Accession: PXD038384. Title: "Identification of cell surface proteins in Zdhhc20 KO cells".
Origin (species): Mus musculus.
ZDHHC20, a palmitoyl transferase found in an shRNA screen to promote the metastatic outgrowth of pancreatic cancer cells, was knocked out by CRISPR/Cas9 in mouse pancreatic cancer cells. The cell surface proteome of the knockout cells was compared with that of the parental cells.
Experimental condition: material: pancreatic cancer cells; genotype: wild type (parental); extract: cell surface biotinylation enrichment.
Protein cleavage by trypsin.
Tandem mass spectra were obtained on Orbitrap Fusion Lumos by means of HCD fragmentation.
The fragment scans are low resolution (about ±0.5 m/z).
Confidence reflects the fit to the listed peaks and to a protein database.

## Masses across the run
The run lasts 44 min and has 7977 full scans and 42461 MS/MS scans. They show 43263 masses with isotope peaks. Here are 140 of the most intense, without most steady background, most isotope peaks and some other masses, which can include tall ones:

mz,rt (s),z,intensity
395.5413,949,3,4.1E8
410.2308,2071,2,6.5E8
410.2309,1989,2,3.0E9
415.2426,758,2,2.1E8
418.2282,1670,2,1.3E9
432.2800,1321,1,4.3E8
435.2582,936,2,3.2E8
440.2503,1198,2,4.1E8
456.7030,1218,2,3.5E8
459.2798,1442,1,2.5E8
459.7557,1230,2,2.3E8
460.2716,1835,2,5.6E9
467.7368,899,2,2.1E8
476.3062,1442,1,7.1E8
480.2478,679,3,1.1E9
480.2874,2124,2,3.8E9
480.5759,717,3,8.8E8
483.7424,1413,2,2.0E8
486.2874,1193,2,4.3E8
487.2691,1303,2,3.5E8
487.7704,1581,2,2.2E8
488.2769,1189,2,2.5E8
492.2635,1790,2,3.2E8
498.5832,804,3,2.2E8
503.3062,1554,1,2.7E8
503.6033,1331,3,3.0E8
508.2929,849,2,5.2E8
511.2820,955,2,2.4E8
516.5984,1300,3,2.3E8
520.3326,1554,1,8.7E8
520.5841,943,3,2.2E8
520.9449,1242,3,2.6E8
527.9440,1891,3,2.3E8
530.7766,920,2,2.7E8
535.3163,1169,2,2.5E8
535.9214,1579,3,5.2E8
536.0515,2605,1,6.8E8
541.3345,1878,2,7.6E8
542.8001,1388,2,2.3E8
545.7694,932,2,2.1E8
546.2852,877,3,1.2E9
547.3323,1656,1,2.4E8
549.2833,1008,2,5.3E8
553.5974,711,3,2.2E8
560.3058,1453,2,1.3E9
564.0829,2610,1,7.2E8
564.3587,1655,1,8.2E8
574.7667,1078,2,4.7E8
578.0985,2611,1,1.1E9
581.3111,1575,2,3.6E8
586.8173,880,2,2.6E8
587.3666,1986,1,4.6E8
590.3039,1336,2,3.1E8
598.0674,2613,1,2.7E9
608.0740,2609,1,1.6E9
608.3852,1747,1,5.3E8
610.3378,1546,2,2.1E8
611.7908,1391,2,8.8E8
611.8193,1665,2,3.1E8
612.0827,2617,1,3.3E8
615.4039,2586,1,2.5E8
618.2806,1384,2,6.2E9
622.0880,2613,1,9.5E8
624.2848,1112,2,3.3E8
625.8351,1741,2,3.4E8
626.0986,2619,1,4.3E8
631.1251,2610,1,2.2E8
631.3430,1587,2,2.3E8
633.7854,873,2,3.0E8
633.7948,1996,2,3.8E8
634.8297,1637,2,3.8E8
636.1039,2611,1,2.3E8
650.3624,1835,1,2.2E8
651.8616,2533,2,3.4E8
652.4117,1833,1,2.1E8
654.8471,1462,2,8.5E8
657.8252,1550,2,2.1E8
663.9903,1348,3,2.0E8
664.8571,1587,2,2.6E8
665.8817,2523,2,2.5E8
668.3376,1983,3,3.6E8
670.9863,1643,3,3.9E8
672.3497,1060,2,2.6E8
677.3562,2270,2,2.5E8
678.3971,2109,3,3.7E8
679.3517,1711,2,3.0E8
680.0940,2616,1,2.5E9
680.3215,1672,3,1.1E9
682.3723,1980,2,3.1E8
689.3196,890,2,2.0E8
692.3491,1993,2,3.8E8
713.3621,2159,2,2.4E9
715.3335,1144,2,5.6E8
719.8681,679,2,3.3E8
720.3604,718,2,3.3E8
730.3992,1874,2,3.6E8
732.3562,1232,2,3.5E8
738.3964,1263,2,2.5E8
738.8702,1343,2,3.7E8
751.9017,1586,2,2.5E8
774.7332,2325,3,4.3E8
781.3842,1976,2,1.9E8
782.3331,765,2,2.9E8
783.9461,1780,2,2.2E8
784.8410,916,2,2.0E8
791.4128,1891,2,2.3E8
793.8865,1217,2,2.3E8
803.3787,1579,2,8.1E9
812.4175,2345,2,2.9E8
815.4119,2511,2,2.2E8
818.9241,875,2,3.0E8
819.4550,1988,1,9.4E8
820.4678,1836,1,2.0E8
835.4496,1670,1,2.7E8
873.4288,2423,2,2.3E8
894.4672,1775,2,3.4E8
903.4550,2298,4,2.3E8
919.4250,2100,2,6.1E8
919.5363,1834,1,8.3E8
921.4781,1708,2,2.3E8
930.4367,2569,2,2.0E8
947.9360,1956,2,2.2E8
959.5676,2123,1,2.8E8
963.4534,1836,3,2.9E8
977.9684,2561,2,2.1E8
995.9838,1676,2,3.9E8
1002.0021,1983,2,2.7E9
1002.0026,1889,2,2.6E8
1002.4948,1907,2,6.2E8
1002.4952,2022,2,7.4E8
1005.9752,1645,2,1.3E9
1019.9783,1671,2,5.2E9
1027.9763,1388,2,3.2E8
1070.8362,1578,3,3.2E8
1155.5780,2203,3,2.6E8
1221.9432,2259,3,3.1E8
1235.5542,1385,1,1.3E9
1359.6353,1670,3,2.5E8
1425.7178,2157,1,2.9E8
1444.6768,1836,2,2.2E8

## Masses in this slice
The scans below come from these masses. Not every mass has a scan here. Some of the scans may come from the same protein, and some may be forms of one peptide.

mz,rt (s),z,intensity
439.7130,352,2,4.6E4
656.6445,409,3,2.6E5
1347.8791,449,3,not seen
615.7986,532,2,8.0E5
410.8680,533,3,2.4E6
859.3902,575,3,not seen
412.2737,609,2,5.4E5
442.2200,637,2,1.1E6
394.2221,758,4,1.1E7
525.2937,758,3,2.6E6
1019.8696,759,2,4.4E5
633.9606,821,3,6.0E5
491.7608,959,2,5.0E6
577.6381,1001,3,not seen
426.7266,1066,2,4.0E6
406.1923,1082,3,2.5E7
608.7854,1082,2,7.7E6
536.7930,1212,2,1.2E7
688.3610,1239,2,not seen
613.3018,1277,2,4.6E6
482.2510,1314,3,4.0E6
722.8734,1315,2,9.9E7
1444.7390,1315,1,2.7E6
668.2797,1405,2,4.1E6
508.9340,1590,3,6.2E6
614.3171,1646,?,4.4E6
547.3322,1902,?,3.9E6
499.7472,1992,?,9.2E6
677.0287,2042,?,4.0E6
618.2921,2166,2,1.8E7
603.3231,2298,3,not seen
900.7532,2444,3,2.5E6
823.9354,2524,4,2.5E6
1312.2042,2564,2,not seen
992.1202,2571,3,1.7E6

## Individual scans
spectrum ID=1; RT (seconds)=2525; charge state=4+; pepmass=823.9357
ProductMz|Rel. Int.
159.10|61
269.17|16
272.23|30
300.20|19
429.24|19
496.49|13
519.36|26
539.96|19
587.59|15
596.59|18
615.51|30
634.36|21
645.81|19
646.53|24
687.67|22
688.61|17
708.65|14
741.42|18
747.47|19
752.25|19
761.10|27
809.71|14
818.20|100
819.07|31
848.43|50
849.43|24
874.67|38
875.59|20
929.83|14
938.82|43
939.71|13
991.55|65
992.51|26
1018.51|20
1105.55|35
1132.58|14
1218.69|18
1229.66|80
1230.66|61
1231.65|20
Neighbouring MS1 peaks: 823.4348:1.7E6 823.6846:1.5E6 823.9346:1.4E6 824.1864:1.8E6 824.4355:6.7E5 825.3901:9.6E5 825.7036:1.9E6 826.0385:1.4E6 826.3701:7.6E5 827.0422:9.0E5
Ranked matches:
#1 KGGLNGVDIHSLVTENIQWPNGITLDLSSGR as its M+2 isotope	0.95
From: Low-density lipoprotein receptor (Ldlr, P35951)
Fragment annotation: {"immonium W": 159.10, "b10(2+)": 496.49, "y5": 519.36, "b11(2+)": 539.96, "b12(2+)": 596.59, "y12(2+)": 615.51, "y6": 634.36, "b13(2+)": 645.81, "y13(2+)": 708.65, "b8": 741.42, "y7": 747.47, "b15(2+)": 761.10, "b16(2+)": 818.20, "y8": 848.43, "y8 M+1": 849.43, "b17(2+)": 874.67, "b18(2+)": 938.82, "b10": 991.55, "b10 M+1": 992.51, "y10": 1018.51, "y11": 1132.58, "y12": 1229.66, "y12 M+1": 1230.66}

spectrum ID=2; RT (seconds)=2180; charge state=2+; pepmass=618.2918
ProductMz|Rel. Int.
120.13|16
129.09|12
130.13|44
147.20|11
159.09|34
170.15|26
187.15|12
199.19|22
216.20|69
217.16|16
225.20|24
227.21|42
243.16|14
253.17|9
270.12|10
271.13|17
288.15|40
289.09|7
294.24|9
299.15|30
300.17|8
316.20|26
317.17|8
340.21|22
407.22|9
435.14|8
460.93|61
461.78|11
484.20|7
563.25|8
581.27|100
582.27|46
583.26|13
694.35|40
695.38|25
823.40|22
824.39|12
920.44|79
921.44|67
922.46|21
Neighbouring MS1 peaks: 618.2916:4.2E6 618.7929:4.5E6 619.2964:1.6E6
Ranked matches:
#1 WEPELPSCFK	0.99
From: Complement component receptor 1-like protein (Cr1l, Q64735)
Fragment annotation: {"immonium F": 120.13, "y1-H2O": 129.09, "y1-NH3": 130.13, "y1": 147.20, "a2": 288.15, "y2": 294.24, "b2": 316.20, "y8(2+)": 460.93, "y4": 484.20, "y5-H2O": 563.25, "y5": 581.27, "y5 M+1": 582.27, "y6": 694.35, "y7": 823.40, "y7 M+1": 824.39, "y8": 920.44}

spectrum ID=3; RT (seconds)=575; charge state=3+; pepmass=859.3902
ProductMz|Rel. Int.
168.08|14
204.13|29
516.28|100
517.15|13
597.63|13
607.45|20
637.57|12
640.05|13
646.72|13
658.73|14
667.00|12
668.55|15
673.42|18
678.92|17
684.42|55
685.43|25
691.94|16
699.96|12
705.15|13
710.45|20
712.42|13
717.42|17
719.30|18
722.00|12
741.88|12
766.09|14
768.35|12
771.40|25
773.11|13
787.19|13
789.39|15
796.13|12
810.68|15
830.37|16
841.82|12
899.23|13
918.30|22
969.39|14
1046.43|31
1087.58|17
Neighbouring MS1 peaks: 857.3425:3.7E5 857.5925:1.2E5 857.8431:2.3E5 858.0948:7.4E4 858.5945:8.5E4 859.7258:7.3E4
Ranked matches:
#1 TDGKEEEEQPSTSATQSSPAPGQSK	0.90
From: Histone acetyltransferase p300 (Ep300, B2RWS6)
Fragment annotation: {"y5": 516.28, "y5 M+1": 517.15, "y7": 684.42, "y7 M+1": 685.43, "y15(2+)": 717.42, "y16(2+)": 766.09, "y8": 771.40, "b7": 789.39, "b15(2+)": 796.13, "y17(2+)": 830.37, "b8": 918.30, "b9": 1046.43, "y11": 1087.58}

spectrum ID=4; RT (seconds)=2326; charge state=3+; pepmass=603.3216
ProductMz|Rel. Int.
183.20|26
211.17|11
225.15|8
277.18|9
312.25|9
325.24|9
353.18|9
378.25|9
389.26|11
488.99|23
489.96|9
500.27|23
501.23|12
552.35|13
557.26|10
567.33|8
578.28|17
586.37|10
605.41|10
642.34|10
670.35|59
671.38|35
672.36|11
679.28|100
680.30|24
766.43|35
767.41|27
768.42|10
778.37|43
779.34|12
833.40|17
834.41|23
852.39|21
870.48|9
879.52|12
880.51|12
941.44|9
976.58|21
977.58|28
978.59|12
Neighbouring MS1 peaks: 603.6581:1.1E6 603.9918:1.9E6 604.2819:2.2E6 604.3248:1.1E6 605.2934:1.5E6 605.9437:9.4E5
Ranked matches:
#1 HDGGSKILGYIVEYQK as its M+1 isotope	0.40
#2 none of these	0.60
From: Titin (Ttn, A2ASS6), if the peptide is right
Fragment annotation: {"a2": 225.15, "y8(2+) or y13(3+)": 500.27, "y9(2+) or y15(3+)": 557.26, "y4": 567.33, "y14(2+)": 778.37}

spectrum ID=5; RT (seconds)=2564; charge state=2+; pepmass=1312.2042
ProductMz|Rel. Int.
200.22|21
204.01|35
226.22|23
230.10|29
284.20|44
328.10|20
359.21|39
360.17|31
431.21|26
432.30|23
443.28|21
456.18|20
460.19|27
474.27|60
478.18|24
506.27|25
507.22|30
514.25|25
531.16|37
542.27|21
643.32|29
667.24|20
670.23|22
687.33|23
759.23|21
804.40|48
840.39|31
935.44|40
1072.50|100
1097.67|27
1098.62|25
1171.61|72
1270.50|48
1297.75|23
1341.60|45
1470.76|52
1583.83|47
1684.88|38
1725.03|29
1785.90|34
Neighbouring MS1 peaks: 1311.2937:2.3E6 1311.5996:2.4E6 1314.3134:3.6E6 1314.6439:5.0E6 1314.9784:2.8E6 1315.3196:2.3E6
Ranked matches:
#1 LTGSDVNLVAENLLSPEDIVLFHK	0.90
From: Low-density lipoprotein receptor (Ldlr, P35951)
Fragment annotation: {"y2": 284.20, "b4": 359.21, "y3": 431.21, "b5-H2O": 456.18, "b5": 474.27, "y5": 643.32, "b7-NH3": 670.23, "b7": 687.33, "y9": 1097.67, "y11": 1297.75, "y15": 1725.03}

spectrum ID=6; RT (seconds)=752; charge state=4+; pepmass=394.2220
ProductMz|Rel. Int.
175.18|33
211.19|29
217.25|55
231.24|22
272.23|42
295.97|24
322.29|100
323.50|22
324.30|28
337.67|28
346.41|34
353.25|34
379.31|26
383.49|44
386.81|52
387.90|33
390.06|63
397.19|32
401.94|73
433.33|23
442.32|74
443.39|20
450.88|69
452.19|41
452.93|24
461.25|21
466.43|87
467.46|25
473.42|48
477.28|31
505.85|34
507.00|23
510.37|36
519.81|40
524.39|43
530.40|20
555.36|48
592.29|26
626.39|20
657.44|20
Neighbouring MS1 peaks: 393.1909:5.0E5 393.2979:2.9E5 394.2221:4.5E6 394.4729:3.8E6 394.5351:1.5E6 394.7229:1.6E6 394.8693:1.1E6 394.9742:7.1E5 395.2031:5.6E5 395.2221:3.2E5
Ranked matches:
#1 RRTLFQEAGSRPR	0.99
From: Low-density lipoprotein receptor (Ldlr, P35951)
Fragment annotation: {"y1": 175.18, "y2": 272.23, "y6(2+)": 322.29, "b5(2+)": 337.67, "y7(2+)": 386.81, "p-H2O(4+)": 390.06, "b6(2+)": 401.94, "y8(2+)": 450.88, "b7(2+)": 466.43, "y12(3+)": 473.42, "y9(2+)": 524.39, "b9(2+)": 530.40, "b5-NH3": 657.44}

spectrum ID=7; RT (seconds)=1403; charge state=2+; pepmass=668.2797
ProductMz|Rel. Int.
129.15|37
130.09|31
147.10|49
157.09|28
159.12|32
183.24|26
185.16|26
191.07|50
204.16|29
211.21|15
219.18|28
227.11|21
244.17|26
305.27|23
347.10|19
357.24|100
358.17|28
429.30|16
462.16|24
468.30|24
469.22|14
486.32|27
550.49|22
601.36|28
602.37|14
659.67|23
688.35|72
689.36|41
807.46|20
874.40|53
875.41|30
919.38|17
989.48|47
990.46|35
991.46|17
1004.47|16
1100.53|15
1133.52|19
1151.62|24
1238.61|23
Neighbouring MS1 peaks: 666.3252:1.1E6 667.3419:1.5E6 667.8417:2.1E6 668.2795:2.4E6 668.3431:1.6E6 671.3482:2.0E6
Ranked matches:
#1 DCQDWSDEPIK	0.99
From: Low-density lipoprotein receptor (Ldlr, P35951)
Fragment annotation: {"y1-H2O": 129.15, "y1": 147.10, "immonium W": 159.12, "a2": 191.07, "b2": 219.18, "b3": 347.10, "y3": 357.24, "y3 M+1": 358.17, "b4": 462.16, "y4-H2O": 468.30, "y4": 486.32, "y9-H2O(2+)": 550.49, "y5": 601.36, "y5 M+1": 602.37, "y6": 688.35, "y6 M+1": 689.36, "y7": 874.40, "y7 M+1": 875.41, "y8": 989.48, "y8 M+1": 990.46, "y9-NH3": 1100.53}

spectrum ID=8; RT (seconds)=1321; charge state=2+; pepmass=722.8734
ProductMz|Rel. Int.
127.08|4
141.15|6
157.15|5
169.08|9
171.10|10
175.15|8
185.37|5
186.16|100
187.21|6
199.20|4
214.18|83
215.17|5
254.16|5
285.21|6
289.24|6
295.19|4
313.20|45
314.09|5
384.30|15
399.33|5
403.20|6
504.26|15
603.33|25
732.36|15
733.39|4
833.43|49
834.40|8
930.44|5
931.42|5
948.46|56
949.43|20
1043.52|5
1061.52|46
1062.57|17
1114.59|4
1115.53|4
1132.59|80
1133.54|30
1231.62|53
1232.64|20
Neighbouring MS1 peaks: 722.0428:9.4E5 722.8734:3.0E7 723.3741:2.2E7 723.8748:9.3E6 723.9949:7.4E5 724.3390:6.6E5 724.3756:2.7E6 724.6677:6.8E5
Ranked matches:
#1 NVVALDTEVTNNR	0.99
From: Low-density lipoprotein receptor (Ldlr, P35951)
Fragment annotation: {"y1-H2O": 157.15, "y1": 175.15, "a2": 186.16, "b2": 214.18, "a3": 285.21, "y2": 289.24, "b3-H2O": 295.19, "b3": 313.20, "b4": 384.30, "y3": 403.20, "y4": 504.26, "y5": 603.33, "y6": 732.36, "y6 M+1": 733.39, "y7": 833.43, "y7 M+1": 834.40, "y8-H2O": 930.44, "y8-NH3": 931.42, "y8": 948.46, "y8 M+1": 949.43, "y9-H2O": 1043.52, "y9": 1061.52, "y9 M+1": 1062.57, "y10-H2O": 1114.59, "y10-NH3": 1115.53, "y10": 1132.59, "y10 M+1": 1133.54, "y11": 1231.62, "y11 M+1": 1232.64}

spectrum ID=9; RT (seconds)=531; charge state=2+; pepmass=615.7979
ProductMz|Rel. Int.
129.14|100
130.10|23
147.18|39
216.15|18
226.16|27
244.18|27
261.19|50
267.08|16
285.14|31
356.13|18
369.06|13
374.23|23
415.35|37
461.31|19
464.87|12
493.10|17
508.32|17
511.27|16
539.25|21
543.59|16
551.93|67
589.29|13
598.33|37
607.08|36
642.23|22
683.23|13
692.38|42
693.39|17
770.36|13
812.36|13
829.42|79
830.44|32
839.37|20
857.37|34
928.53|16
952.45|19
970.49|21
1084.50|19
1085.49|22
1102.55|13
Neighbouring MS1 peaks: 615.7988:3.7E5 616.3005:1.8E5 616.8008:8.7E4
Ranked matches:
#1 GASSVHCQSLNK	0.99
From: Complement component receptor 1-like protein (Cr1l, Q64735)
Fragment annotation: {"b2": 129.14, "y1": 147.18, "b3": 216.15, "y2-NH3": 244.18, "y2": 261.19, "b4-H2O": 285.14, "y3": 374.23, "y7(2+)": 415.35, "y4": 461.31, "y8(2+)": 464.87, "y9(2+)": 508.32, "a6": 511.27, "b6": 539.25, "y10(2+)": 551.93, "y5": 589.29, "p-H2O(2+)": 607.08, "b7": 642.23, "y6": 692.38, "y6 M+1": 693.39, "b8": 770.36, "y7-NH3": 812.36, "y7": 829.42, "y7 M+1": 830.44, "b9-H2O": 839.37, "b9": 857.37, "y8": 928.53, "b10-H2O": 952.45, "b10": 970.49, "b11": 1084.50, "y10-NH3": 1085.49, "y10": 1102.55}

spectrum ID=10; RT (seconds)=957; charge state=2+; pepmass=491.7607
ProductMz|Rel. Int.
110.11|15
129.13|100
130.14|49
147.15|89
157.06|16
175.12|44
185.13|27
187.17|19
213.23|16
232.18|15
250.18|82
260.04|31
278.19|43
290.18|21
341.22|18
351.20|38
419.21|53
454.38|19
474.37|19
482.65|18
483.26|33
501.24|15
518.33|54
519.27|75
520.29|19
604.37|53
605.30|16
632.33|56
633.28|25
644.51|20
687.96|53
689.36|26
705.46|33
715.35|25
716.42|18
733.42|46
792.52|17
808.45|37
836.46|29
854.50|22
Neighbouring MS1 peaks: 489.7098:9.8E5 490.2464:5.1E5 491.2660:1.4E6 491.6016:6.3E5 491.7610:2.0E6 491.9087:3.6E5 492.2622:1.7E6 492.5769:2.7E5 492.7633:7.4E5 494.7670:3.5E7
Ranked matches:
#1 RQFSITCK	0.99
From: Complement component receptor 1-like protein (Cr1l, Q64735)
Fragment annotation: {"a1": 129.13, "y1": 147.15, "y2-H2O": 232.18, "y2": 250.18, "y3": 351.20, "p-H2O(2+)": 482.65, "b4-H2O": 501.24, "b4": 519.27, "b4 M+1": 520.29, "b5": 632.33, "b5 M+1": 633.28, "b6-H2O": 715.35, "b6": 733.42, "b7": 836.46}

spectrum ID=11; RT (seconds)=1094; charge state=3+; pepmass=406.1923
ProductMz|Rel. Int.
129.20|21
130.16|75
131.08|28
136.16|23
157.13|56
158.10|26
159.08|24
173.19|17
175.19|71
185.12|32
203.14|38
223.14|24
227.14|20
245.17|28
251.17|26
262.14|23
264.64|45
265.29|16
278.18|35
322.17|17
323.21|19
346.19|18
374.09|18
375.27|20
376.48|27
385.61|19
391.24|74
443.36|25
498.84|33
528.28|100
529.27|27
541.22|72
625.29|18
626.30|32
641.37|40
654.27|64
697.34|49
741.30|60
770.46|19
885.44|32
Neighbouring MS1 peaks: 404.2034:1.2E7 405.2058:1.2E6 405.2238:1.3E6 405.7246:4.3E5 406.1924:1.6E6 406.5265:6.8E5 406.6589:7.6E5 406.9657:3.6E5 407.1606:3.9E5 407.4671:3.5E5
Ranked matches:
#1 TTEDELHICR	0.99
From: Low-density lipoprotein receptor (Ldlr, P35951)
Fragment annotation: {"y1-H2O": 157.13, "y1": 175.19, "b2-H2O": 185.12, "b2": 203.14, "y4(2+)": 264.64, "y2": 278.18, "y6(2+)": 385.61, "y3": 391.24, "y7(2+)": 443.36, "y4": 528.28, "y4 M+1": 529.27, "y5": 641.37, "y6": 770.46, "y7": 885.44}

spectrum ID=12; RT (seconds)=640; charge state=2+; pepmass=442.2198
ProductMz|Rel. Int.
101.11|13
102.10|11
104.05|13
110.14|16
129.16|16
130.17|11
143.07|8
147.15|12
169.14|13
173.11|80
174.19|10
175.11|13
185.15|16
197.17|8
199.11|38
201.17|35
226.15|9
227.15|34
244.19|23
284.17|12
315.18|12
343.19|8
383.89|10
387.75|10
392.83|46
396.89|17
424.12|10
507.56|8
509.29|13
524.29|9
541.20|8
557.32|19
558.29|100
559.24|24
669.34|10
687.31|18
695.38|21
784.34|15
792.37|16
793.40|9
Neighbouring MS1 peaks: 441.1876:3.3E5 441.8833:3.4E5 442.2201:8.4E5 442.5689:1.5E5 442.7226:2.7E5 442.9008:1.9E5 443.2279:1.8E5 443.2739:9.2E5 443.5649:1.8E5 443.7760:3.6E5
Ranked matches:
#1 VPEPCNPK	0.99
From: Cornifin-A (Sprr1a, Q62266)
Fragment annotation: {"y1-H2O": 129.16, "y1": 147.15, "a2": 169.14, "b2": 197.17, "y2-H2O": 226.15, "y2-NH3": 227.15, "y2": 244.19, "y7(2+)": 392.83, "y5": 558.29, "y5 M+1": 559.24, "y6-H2O": 669.34, "y6": 687.31, "y7": 784.34}

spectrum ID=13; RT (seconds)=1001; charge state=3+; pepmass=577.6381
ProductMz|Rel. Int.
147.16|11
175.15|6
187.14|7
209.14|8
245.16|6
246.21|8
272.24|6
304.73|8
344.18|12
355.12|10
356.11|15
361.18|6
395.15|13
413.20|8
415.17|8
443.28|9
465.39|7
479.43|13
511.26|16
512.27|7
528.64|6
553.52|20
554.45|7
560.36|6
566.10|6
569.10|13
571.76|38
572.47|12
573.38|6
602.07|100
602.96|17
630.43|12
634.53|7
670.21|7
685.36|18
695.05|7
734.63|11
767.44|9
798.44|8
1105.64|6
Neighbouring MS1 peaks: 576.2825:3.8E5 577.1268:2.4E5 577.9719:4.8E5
Ranked matches:
#1 QPCTVPPQLHQQQVK	0.99
From: Cornifin-A (Sprr1a, Q62266)
Fragment annotation: {"y1": 147.16, "b2-NH3": 209.14, "y2": 246.21, "b4-NH3": 413.20, "b5-H2O": 511.26, "y9(2+)": 553.52, "p-H2O(3+)": 571.76, "y10(2+)": 602.07, "y5": 630.43, "b13-H2O(2+)": 734.63, "y6": 767.44, "y9": 1105.64}

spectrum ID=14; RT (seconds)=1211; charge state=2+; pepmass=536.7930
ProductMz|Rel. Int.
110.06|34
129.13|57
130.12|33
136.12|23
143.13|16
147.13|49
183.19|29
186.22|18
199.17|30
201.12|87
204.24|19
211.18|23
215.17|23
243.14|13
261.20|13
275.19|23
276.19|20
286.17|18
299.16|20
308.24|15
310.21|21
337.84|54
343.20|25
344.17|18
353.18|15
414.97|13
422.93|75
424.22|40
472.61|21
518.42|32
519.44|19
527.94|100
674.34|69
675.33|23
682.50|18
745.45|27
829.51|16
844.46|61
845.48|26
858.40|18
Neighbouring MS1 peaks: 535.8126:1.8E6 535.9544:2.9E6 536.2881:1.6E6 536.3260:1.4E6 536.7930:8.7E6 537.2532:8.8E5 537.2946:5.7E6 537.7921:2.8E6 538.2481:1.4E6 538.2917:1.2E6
Ranked matches:
#1 EVGIHLNYK	0.99
From: Complement component receptor 1-like protein (Cr1l, Q64735)
Fragment annotation: {"immonium H": 110.06, "y1-H2O": 129.13, "immonium Y": 136.12, "y1": 147.13, "a2": 201.12, "b2-H2O": 211.18, "b3": 286.17, "y2": 310.21, "y5(2+)": 337.84, "y7(2+)": 422.93, "y3": 424.22, "p-H2O(2+)": 527.94, "y5": 674.34, "y5 M+1": 675.33, "b7-H2O": 745.45, "y7": 844.46, "y7 M+1": 845.48}

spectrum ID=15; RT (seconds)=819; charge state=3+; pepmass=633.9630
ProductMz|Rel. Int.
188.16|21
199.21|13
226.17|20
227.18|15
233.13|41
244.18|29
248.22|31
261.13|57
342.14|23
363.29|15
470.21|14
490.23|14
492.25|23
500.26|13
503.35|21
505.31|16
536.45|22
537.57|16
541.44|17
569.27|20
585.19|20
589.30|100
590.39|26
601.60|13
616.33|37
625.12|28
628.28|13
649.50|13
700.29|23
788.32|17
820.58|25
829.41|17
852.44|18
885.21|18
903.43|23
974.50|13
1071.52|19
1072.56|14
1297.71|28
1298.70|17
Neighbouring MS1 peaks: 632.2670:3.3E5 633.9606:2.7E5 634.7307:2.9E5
Ranked matches:
#1 MEVDKPEPADAQPEDTK	0.90
From: Histone acetyltransferase p300 (Ep300, B2RWS6)
Fragment annotation: {"a2": 233.13, "y2": 248.22, "b2": 261.13, "b3-H2O": 342.14, "y3": 363.29, "b9-H2O(2+)": 490.23, "y4": 492.25, "y10(2+)": 536.45, "b5-H2O": 585.19, "y5": 589.30, "y5 M+1": 590.39, "p-H2O(3+)": 628.28, "y12(2+)": 649.50, "b6 or y6-NH3": 700.29, "y7": 788.32, "y15(2+)": 820.58, "b7": 829.41, "y16(2+)": 885.21, "y8": 903.43, "y9": 974.50, "y10": 1071.52, "y10 M+1": 1072.56, "y12": 1297.71, "y12 M+1": 1298.70}

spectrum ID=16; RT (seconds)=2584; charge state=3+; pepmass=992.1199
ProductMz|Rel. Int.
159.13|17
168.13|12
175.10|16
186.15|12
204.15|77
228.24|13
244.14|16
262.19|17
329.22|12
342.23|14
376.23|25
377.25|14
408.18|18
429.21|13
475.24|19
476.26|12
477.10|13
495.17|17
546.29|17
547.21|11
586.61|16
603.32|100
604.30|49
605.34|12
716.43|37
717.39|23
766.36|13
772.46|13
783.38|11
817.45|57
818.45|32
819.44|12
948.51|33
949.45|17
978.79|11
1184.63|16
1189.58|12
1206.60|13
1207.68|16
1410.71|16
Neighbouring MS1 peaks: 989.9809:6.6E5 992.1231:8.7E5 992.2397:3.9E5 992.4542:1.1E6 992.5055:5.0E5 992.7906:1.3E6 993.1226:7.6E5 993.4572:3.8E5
Ranked matches: unidentified

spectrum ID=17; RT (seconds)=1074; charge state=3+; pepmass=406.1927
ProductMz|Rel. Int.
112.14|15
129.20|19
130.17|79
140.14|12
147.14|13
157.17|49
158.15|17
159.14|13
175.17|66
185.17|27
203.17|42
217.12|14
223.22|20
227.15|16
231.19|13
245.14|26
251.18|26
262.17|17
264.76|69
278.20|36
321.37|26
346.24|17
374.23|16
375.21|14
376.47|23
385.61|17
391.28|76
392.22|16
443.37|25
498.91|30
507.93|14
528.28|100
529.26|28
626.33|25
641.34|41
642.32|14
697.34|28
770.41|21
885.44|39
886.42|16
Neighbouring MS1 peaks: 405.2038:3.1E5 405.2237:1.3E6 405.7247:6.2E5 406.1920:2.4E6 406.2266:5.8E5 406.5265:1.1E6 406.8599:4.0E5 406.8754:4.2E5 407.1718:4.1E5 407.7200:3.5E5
The same precursor as scan 11 and at about the same time. Recurring here: that scan's y3, y4, y4(2+), y5, y6, y6(2+), y7 and y7(2+).
Ranked matches:
#1 TTEDELHICR	0.99
From: Low-density lipoprotein receptor (Ldlr, P35951)
Fragment annotation: {"y1-H2O": 157.17, "y1": 175.17, "b2-H2O": 185.17, "b2": 203.17, "y4(2+)": 264.76, "y2": 278.20, "y5(2+)": 321.37, "y3-NH3": 374.23, "y6(2+)": 385.61, "y3": 391.28, "y3 M+1": 392.22, "y7(2+)": 443.37, "y8-H2O(2+)": 498.91, "y8(2+)": 507.93, "y4": 528.28, "y4 M+1": 529.26, "y5": 641.34, "y5 M+1": 642.32, "y6": 770.41, "y7": 885.44, "y7 M+1": 886.42}

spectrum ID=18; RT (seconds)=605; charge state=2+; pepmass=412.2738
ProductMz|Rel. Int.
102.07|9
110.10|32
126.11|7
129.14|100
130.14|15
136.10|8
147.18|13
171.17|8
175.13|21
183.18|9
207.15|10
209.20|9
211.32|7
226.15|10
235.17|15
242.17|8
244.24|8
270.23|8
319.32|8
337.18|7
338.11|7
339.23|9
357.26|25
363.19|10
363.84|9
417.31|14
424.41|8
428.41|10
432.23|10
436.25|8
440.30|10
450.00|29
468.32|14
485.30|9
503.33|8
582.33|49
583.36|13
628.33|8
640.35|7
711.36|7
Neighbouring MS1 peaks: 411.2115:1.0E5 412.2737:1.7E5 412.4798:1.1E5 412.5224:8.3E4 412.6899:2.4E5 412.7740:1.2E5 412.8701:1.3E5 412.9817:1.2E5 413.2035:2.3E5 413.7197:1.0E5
Ranked matches:
#1 LKPGAPLK	0.85
#2 KLPVAAPK	0.10
Fragment annotation under the best match: {"y1-H2O": 129.14, "y1": 147.18, "b3": 339.23, "y3": 357.26, "y4": 428.41, "y5-NH3": 468.32, "y5": 485.30, "y6": 582.33, "y6 M+1": 583.36}

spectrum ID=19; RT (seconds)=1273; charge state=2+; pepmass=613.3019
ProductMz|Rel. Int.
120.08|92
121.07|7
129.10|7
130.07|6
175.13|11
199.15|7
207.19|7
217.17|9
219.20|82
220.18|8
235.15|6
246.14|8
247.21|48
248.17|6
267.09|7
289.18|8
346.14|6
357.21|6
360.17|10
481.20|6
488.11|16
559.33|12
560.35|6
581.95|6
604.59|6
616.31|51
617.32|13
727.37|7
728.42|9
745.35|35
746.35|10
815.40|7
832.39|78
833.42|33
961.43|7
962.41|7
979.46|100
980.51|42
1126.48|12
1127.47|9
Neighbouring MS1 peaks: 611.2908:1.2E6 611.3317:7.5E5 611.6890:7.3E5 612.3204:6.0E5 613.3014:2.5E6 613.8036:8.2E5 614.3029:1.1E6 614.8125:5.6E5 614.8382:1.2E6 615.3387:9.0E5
Ranked matches:
#1 VFFSEGAQANR	0.99
From: Methylcrotonoyl-CoA carboxylase subunit alpha, mitochondrial (Mccc1, Q99MR8)
Fragment annotation: {"immonium F": 120.08, "y1": 175.13, "a2": 219.20, "b2": 247.21, "y2": 289.18, "y3": 360.17, "b4": 481.20, "y4": 488.11, "y5": 559.33, "y5 M+1": 560.35, "y6": 616.31, "y6 M+1": 617.32, "y7-H2O": 727.37, "y7-NH3": 728.42, "y7": 745.35, "y7 M+1": 746.35, "y8-NH3": 815.40, "y8": 832.39, "y8 M+1": 833.42, "y9-H2O": 961.43, "y9": 979.46, "y9 M+1": 980.51, "y10": 1126.48, "y10 M+1": 1127.47}

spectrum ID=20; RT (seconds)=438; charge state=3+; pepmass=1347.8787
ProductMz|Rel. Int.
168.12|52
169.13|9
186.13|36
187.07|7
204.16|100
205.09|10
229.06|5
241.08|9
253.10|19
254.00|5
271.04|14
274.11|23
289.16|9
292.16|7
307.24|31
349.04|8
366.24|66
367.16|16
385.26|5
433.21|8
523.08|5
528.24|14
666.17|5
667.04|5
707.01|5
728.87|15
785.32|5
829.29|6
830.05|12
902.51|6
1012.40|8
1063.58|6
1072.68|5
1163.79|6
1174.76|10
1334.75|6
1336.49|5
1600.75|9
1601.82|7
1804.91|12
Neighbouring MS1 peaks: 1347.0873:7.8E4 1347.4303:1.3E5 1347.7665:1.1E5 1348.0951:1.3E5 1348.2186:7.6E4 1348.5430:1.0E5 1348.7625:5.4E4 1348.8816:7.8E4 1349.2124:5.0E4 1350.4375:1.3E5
Ranked matches: unknown

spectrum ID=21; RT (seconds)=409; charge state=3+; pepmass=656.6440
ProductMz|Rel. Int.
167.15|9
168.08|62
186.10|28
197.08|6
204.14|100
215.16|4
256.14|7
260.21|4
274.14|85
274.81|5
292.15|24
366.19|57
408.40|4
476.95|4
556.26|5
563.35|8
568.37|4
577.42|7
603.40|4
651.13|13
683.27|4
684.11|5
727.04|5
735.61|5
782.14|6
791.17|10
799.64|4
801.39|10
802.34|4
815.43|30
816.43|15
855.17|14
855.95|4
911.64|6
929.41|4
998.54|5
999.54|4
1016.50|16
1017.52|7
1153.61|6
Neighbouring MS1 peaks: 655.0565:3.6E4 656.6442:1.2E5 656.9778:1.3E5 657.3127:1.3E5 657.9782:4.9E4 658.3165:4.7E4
Ranked matches:
#1 RQQESGDQSHPDSQQLK	0.99
From: Kinesin-like protein KIF15 (Kif15, Q6P9L6)
Fragment annotation: {"y2": 260.21, "y7(2+)": 408.40, "y8(2+)": 476.95, "b10-H2O(2+)": 568.37, "b10(2+)": 577.42, "y5": 603.40, "p-H2O(3+)": 651.13, "b12(2+)": 683.27, "b13(2+)": 727.04, "b14(2+)": 791.17, "b7": 801.39, "b7 M+1": 802.34, "y7": 815.43, "y7 M+1": 816.43, "b15(2+)": 855.17, "b16(2+)": 911.64, "b8": 929.41, "b9-H2O": 998.54, "b9-H2O M+1": 999.54, "b9": 1016.50, "b9 M+1": 1017.52, "b10": 1153.61}

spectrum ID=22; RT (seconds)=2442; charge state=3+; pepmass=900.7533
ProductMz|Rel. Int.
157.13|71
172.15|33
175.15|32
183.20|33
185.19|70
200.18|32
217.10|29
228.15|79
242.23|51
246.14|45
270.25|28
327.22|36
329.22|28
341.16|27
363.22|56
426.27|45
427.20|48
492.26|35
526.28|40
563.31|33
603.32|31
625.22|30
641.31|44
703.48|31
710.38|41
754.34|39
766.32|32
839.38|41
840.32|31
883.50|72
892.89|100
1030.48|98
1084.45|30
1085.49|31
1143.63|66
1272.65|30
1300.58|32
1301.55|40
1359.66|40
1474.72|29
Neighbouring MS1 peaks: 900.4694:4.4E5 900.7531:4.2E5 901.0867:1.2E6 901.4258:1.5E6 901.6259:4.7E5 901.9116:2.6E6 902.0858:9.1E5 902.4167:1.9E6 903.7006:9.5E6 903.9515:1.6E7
Ranked matches:
#1 SSAAQAIHPGYGFLSENMEFAELCK	0.90
From: Methylcrotonoyl-CoA carboxylase subunit alpha, mitochondrial (Mccc1, Q99MR8)
Fragment annotation: {"b2-H2O": 157.13, "b2": 175.15, "b3-H2O": 228.15, "b3": 246.14, "y3": 363.22, "b5-H2O": 427.20, "y4": 492.26, "y5": 563.31, "y6": 710.38, "b8": 766.32, "y7": 839.38, "y9": 1084.45, "y11": 1300.58}

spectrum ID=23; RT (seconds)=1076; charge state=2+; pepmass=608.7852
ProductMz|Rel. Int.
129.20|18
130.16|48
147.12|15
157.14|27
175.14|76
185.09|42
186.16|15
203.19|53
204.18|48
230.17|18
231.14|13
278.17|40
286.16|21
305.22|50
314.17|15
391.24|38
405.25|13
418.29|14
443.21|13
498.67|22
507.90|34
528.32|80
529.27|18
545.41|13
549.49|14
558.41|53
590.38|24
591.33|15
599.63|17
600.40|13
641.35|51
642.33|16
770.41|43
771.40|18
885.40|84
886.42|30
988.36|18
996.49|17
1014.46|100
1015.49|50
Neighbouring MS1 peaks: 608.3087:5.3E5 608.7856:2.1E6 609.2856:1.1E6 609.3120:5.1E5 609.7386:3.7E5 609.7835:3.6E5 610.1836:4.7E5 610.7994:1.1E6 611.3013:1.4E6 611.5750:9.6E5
The same neutral mass as scan 17, at another charge and at about the same time. Recurring here: that scan's y2, y3, y4, y5, y6, y7, y7(2+) and y8(2+).
Ranked matches:
#1 TTEDELHICR	0.99
From: Low-density lipoprotein receptor (Ldlr, P35951)
Fragment annotation: {"y1-H2O": 157.14, "y1 or a2": 175.14, "b2-H2O": 185.09, "b2": 203.19, "y2": 278.17, "b3-H2O": 314.17, "y3": 391.24, "y7(2+)": 443.21, "y8(2+)": 507.90, "y4": 528.32, "y4 M+1": 529.27, "y9-H2O(2+)": 549.49, "y9(2+)": 558.41, "p-H2O(2+)": 599.63, "y5": 641.35, "y5 M+1": 642.33, "y6": 770.41, "y6 M+1": 771.40, "y7": 885.40, "y7 M+1": 886.42, "y8-H2O": 996.49, "y8": 1014.46, "y8 M+1": 1015.49}

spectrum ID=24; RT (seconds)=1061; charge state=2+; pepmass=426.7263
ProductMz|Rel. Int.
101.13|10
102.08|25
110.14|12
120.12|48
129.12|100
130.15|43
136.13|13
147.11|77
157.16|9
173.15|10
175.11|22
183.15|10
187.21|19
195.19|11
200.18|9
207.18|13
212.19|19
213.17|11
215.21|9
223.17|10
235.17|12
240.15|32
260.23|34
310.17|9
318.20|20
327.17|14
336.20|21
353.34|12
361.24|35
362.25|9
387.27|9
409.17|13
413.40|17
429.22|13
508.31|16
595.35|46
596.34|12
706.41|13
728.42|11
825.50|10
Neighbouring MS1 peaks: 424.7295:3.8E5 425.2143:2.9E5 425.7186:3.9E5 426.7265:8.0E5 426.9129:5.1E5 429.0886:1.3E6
Ranked matches:
#1 EQSFTIK	0.90
Fragment annotation: {"a1": 102.08, "immonium F": 120.12, "y1-H2O": 129.12, "y1": 147.11, "b2-H2O": 240.15, "y2": 260.23, "b3-H2O": 327.17, "y3": 361.24, "y4": 508.31, "y5": 595.35, "y5 M+1": 596.34, "b6 or y6-NH3": 706.41}

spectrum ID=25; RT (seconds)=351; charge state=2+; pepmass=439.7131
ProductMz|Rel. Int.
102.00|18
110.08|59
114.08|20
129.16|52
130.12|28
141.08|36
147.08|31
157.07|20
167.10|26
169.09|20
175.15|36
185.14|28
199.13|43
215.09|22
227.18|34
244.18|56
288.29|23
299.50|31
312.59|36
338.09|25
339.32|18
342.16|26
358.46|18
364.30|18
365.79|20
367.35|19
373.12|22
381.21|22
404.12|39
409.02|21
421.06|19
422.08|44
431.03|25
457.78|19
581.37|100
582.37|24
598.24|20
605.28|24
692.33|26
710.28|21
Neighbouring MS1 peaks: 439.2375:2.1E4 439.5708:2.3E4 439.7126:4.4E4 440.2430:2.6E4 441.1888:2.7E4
Ranked matches:
#1 APEPCHPK	0.99
From: Cornifin-A (Sprr1a, Q62266) (or a close relative)
Fragment annotation: {"immonium H": 110.08, "y1-H2O": 129.16, "a2": 141.08, "y1": 147.08, "b2": 169.09, "y2": 244.18, "y3-NH3": 364.30, "y3": 381.21, "y7(2+)": 404.12, "p-H2O(2+)": 431.03, "y5": 581.37, "y5 M+1": 582.37, "y6-H2O": 692.33, "y6": 710.28}

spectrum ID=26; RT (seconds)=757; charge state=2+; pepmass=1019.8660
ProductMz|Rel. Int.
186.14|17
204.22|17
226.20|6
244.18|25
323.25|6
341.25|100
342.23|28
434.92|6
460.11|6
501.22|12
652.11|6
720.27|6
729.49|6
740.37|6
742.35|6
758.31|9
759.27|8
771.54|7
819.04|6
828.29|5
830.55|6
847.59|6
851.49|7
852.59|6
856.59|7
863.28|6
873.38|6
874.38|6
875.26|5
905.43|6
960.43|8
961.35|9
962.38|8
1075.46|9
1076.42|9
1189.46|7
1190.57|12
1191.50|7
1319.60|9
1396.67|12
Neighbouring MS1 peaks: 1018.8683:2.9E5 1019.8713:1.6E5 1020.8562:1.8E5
Ranked matches:
#1 CDGQVDCENDSDEQGCPPK	0.90
From: Low-density lipoprotein receptor (Ldlr, P35951)
Fragment annotation: {"y2-H2O": 226.20, "y2": 244.18, "y3-H2O": 323.25, "y3": 341.25, "y5": 501.22, "y7-H2O": 740.37, "y7": 758.31, "y8": 873.38, "y9": 960.43, "y10": 1075.46, "y11": 1189.46}

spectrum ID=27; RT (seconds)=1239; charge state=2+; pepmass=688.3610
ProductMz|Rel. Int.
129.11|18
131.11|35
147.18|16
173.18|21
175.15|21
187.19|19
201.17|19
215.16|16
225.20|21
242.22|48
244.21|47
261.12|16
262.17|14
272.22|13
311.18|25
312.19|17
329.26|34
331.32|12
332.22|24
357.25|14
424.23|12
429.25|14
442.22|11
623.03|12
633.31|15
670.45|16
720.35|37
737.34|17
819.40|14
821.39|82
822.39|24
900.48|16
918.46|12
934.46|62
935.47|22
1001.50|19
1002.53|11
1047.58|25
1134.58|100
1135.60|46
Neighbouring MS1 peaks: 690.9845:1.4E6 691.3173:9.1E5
Ranked matches:
#1 LQSLLTSQENSR	0.99
From: a variant or close relative of Complement component receptor 1-like protein (Cr1l, Q64735)
Fragment annotation: {"y1": 175.15, "b2-NH3": 225.20, "b2": 242.22, "y2-H2O": 244.21, "y2": 262.17, "b3-H2O": 311.18, "b3": 329.26, "b4-H2O": 424.23, "b4": 442.22, "y11-H2O(2+)": 623.03, "y5": 633.31, "y6": 720.35, "y7": 821.39, "y7 M+1": 822.39, "y8": 934.46, "y8 M+1": 935.47, "y9": 1047.58, "y10": 1134.58, "y10 M+1": 1135.60}

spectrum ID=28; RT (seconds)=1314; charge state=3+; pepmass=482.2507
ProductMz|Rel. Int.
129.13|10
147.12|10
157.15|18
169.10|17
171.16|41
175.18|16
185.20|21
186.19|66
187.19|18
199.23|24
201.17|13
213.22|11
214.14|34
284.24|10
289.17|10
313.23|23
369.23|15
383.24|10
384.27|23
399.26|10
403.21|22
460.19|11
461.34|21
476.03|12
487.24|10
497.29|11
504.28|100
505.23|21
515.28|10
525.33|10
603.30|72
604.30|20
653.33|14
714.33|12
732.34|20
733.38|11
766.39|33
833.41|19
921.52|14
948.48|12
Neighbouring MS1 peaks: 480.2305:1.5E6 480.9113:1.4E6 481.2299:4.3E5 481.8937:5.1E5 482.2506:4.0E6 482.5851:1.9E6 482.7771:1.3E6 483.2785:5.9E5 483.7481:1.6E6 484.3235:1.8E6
The same neutral mass as scan 8, in a different charge state and at about the same time. Shared peaks include scan 8's y1, y2, y3, y4, y5, y6, y7 and y8.
Ranked matches:
#1 NVVALDTEVTNNR	0.99
From: Low-density lipoprotein receptor (Ldlr, P35951)
Fragment annotation: {"y1-H2O or b3(2+)": 157.15, "y1": 175.18, "a2": 186.19, "b2": 214.14, "y2": 289.17, "b3": 313.23, "b4": 384.27, "y3": 403.21, "y4-NH3": 487.24, "b5": 497.29, "y4": 504.28, "y4 M+1": 505.23, "y5": 603.30, "y5 M+1": 604.30, "y6-H2O": 714.33, "y6": 732.34, "y6 M+1": 733.38, "y7": 833.41, "y8": 948.48}

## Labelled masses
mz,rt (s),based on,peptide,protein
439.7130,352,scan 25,APEPCHPK,Sprr1a (or a close relative)
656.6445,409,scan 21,RQQESGDQSHPDSQQLK,Kif15
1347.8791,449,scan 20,unlabelled,-
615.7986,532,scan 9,GASSVHCQSLNK,Cr1l
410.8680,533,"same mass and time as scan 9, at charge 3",GASSVHCQSLNK,Cr1l
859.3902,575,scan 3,TDGKEEEEQPSTSATQSSPAPGQSK,Ep300
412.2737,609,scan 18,LKPGAPLK,-
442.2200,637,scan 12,VPEPCNPK,Sprr1a
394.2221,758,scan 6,RRTLFQEAGSRPR,Ldlr
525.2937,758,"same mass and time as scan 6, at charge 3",RRTLFQEAGSRPR,Ldlr
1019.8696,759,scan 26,CDGQVDCENDSDEQGCPPK,Ldlr
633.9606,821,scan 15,MEVDKPEPADAQPEDTK,Ep300
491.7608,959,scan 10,RQFSITCK,Cr1l
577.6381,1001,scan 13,QPCTVPPQLHQQQVK,Sprr1a
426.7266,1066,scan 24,EQSFTIK,-
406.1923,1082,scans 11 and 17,TTEDELHICR,Ldlr
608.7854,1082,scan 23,TTEDELHICR,Ldlr
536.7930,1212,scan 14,EVGIHLNYK,Cr1l
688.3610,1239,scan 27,LQSLLTSQENSR,a variant or close relative of Cr1l
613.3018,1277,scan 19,VFFSEGAQANR,Mccc1
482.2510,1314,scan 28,NVVALDTEVTNNR,Ldlr
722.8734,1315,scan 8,NVVALDTEVTNNR,Ldlr
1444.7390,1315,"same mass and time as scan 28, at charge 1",NVVALDTEVTNNR,Ldlr
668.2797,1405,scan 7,DCQDWSDEPIK,Ldlr
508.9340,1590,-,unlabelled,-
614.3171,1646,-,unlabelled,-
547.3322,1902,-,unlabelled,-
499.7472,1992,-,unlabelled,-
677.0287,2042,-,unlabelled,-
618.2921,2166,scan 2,WEPELPSCFK,Cr1l
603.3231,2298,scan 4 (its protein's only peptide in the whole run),HDGGSKILGYIVEYQK as its M+1 isotope (only a guess),"Ttn, if the peptide is right (rests on one peptide)"
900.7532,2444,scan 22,SSAAQAIHPGYGFLSENMEFAELCK,Mccc1
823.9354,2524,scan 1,KGGLNGVDIHSLVTENIQWPNGITLDLSSGR as its M+2 isotope,Ldlr
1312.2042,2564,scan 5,LTGSDVNLVAENLLSPEDIVLFHK,Ldlr
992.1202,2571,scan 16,unlabelled,-

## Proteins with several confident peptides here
- Scans 1, 5, 6, 7, 8, 11, 17, 23, 26 and 28: 7 peptides of Low-density lipoprotein receptor (Ldlr, P35951). These scans cover residues 89-107, 302-312, 429-441, 508-520, 544-574, 634-657 and 833-842 of its 862 residues.
- Scans 2, 9, 10, 14 and 27: 5 peptides of Complement component receptor 1-like protein (Cr1l, Q64735) or of its close relatives.
- Scans 3 and 15: 2 peptides of Histone acetyltransferase p300 (Ep300, B2RWS6). These scans cover residues 981-997 and 1020-1044 of its 2412 residues.
- Scans 12, 13 and 25: 3 peptides of Cornifin-A (Sprr1a, Q62266). These scans cover residues 8-22, 44-51 and 60-67 of its 144 residues. 1 of the peptides could also come from a close relative.
- Scans 19 and 22: 2 peptides of Methylcrotonoyl-CoA carboxylase subunit alpha, mitochondrial (Mccc1, Q99MR8). These scans cover residues 115-139 and 693-703 of its 717 residues.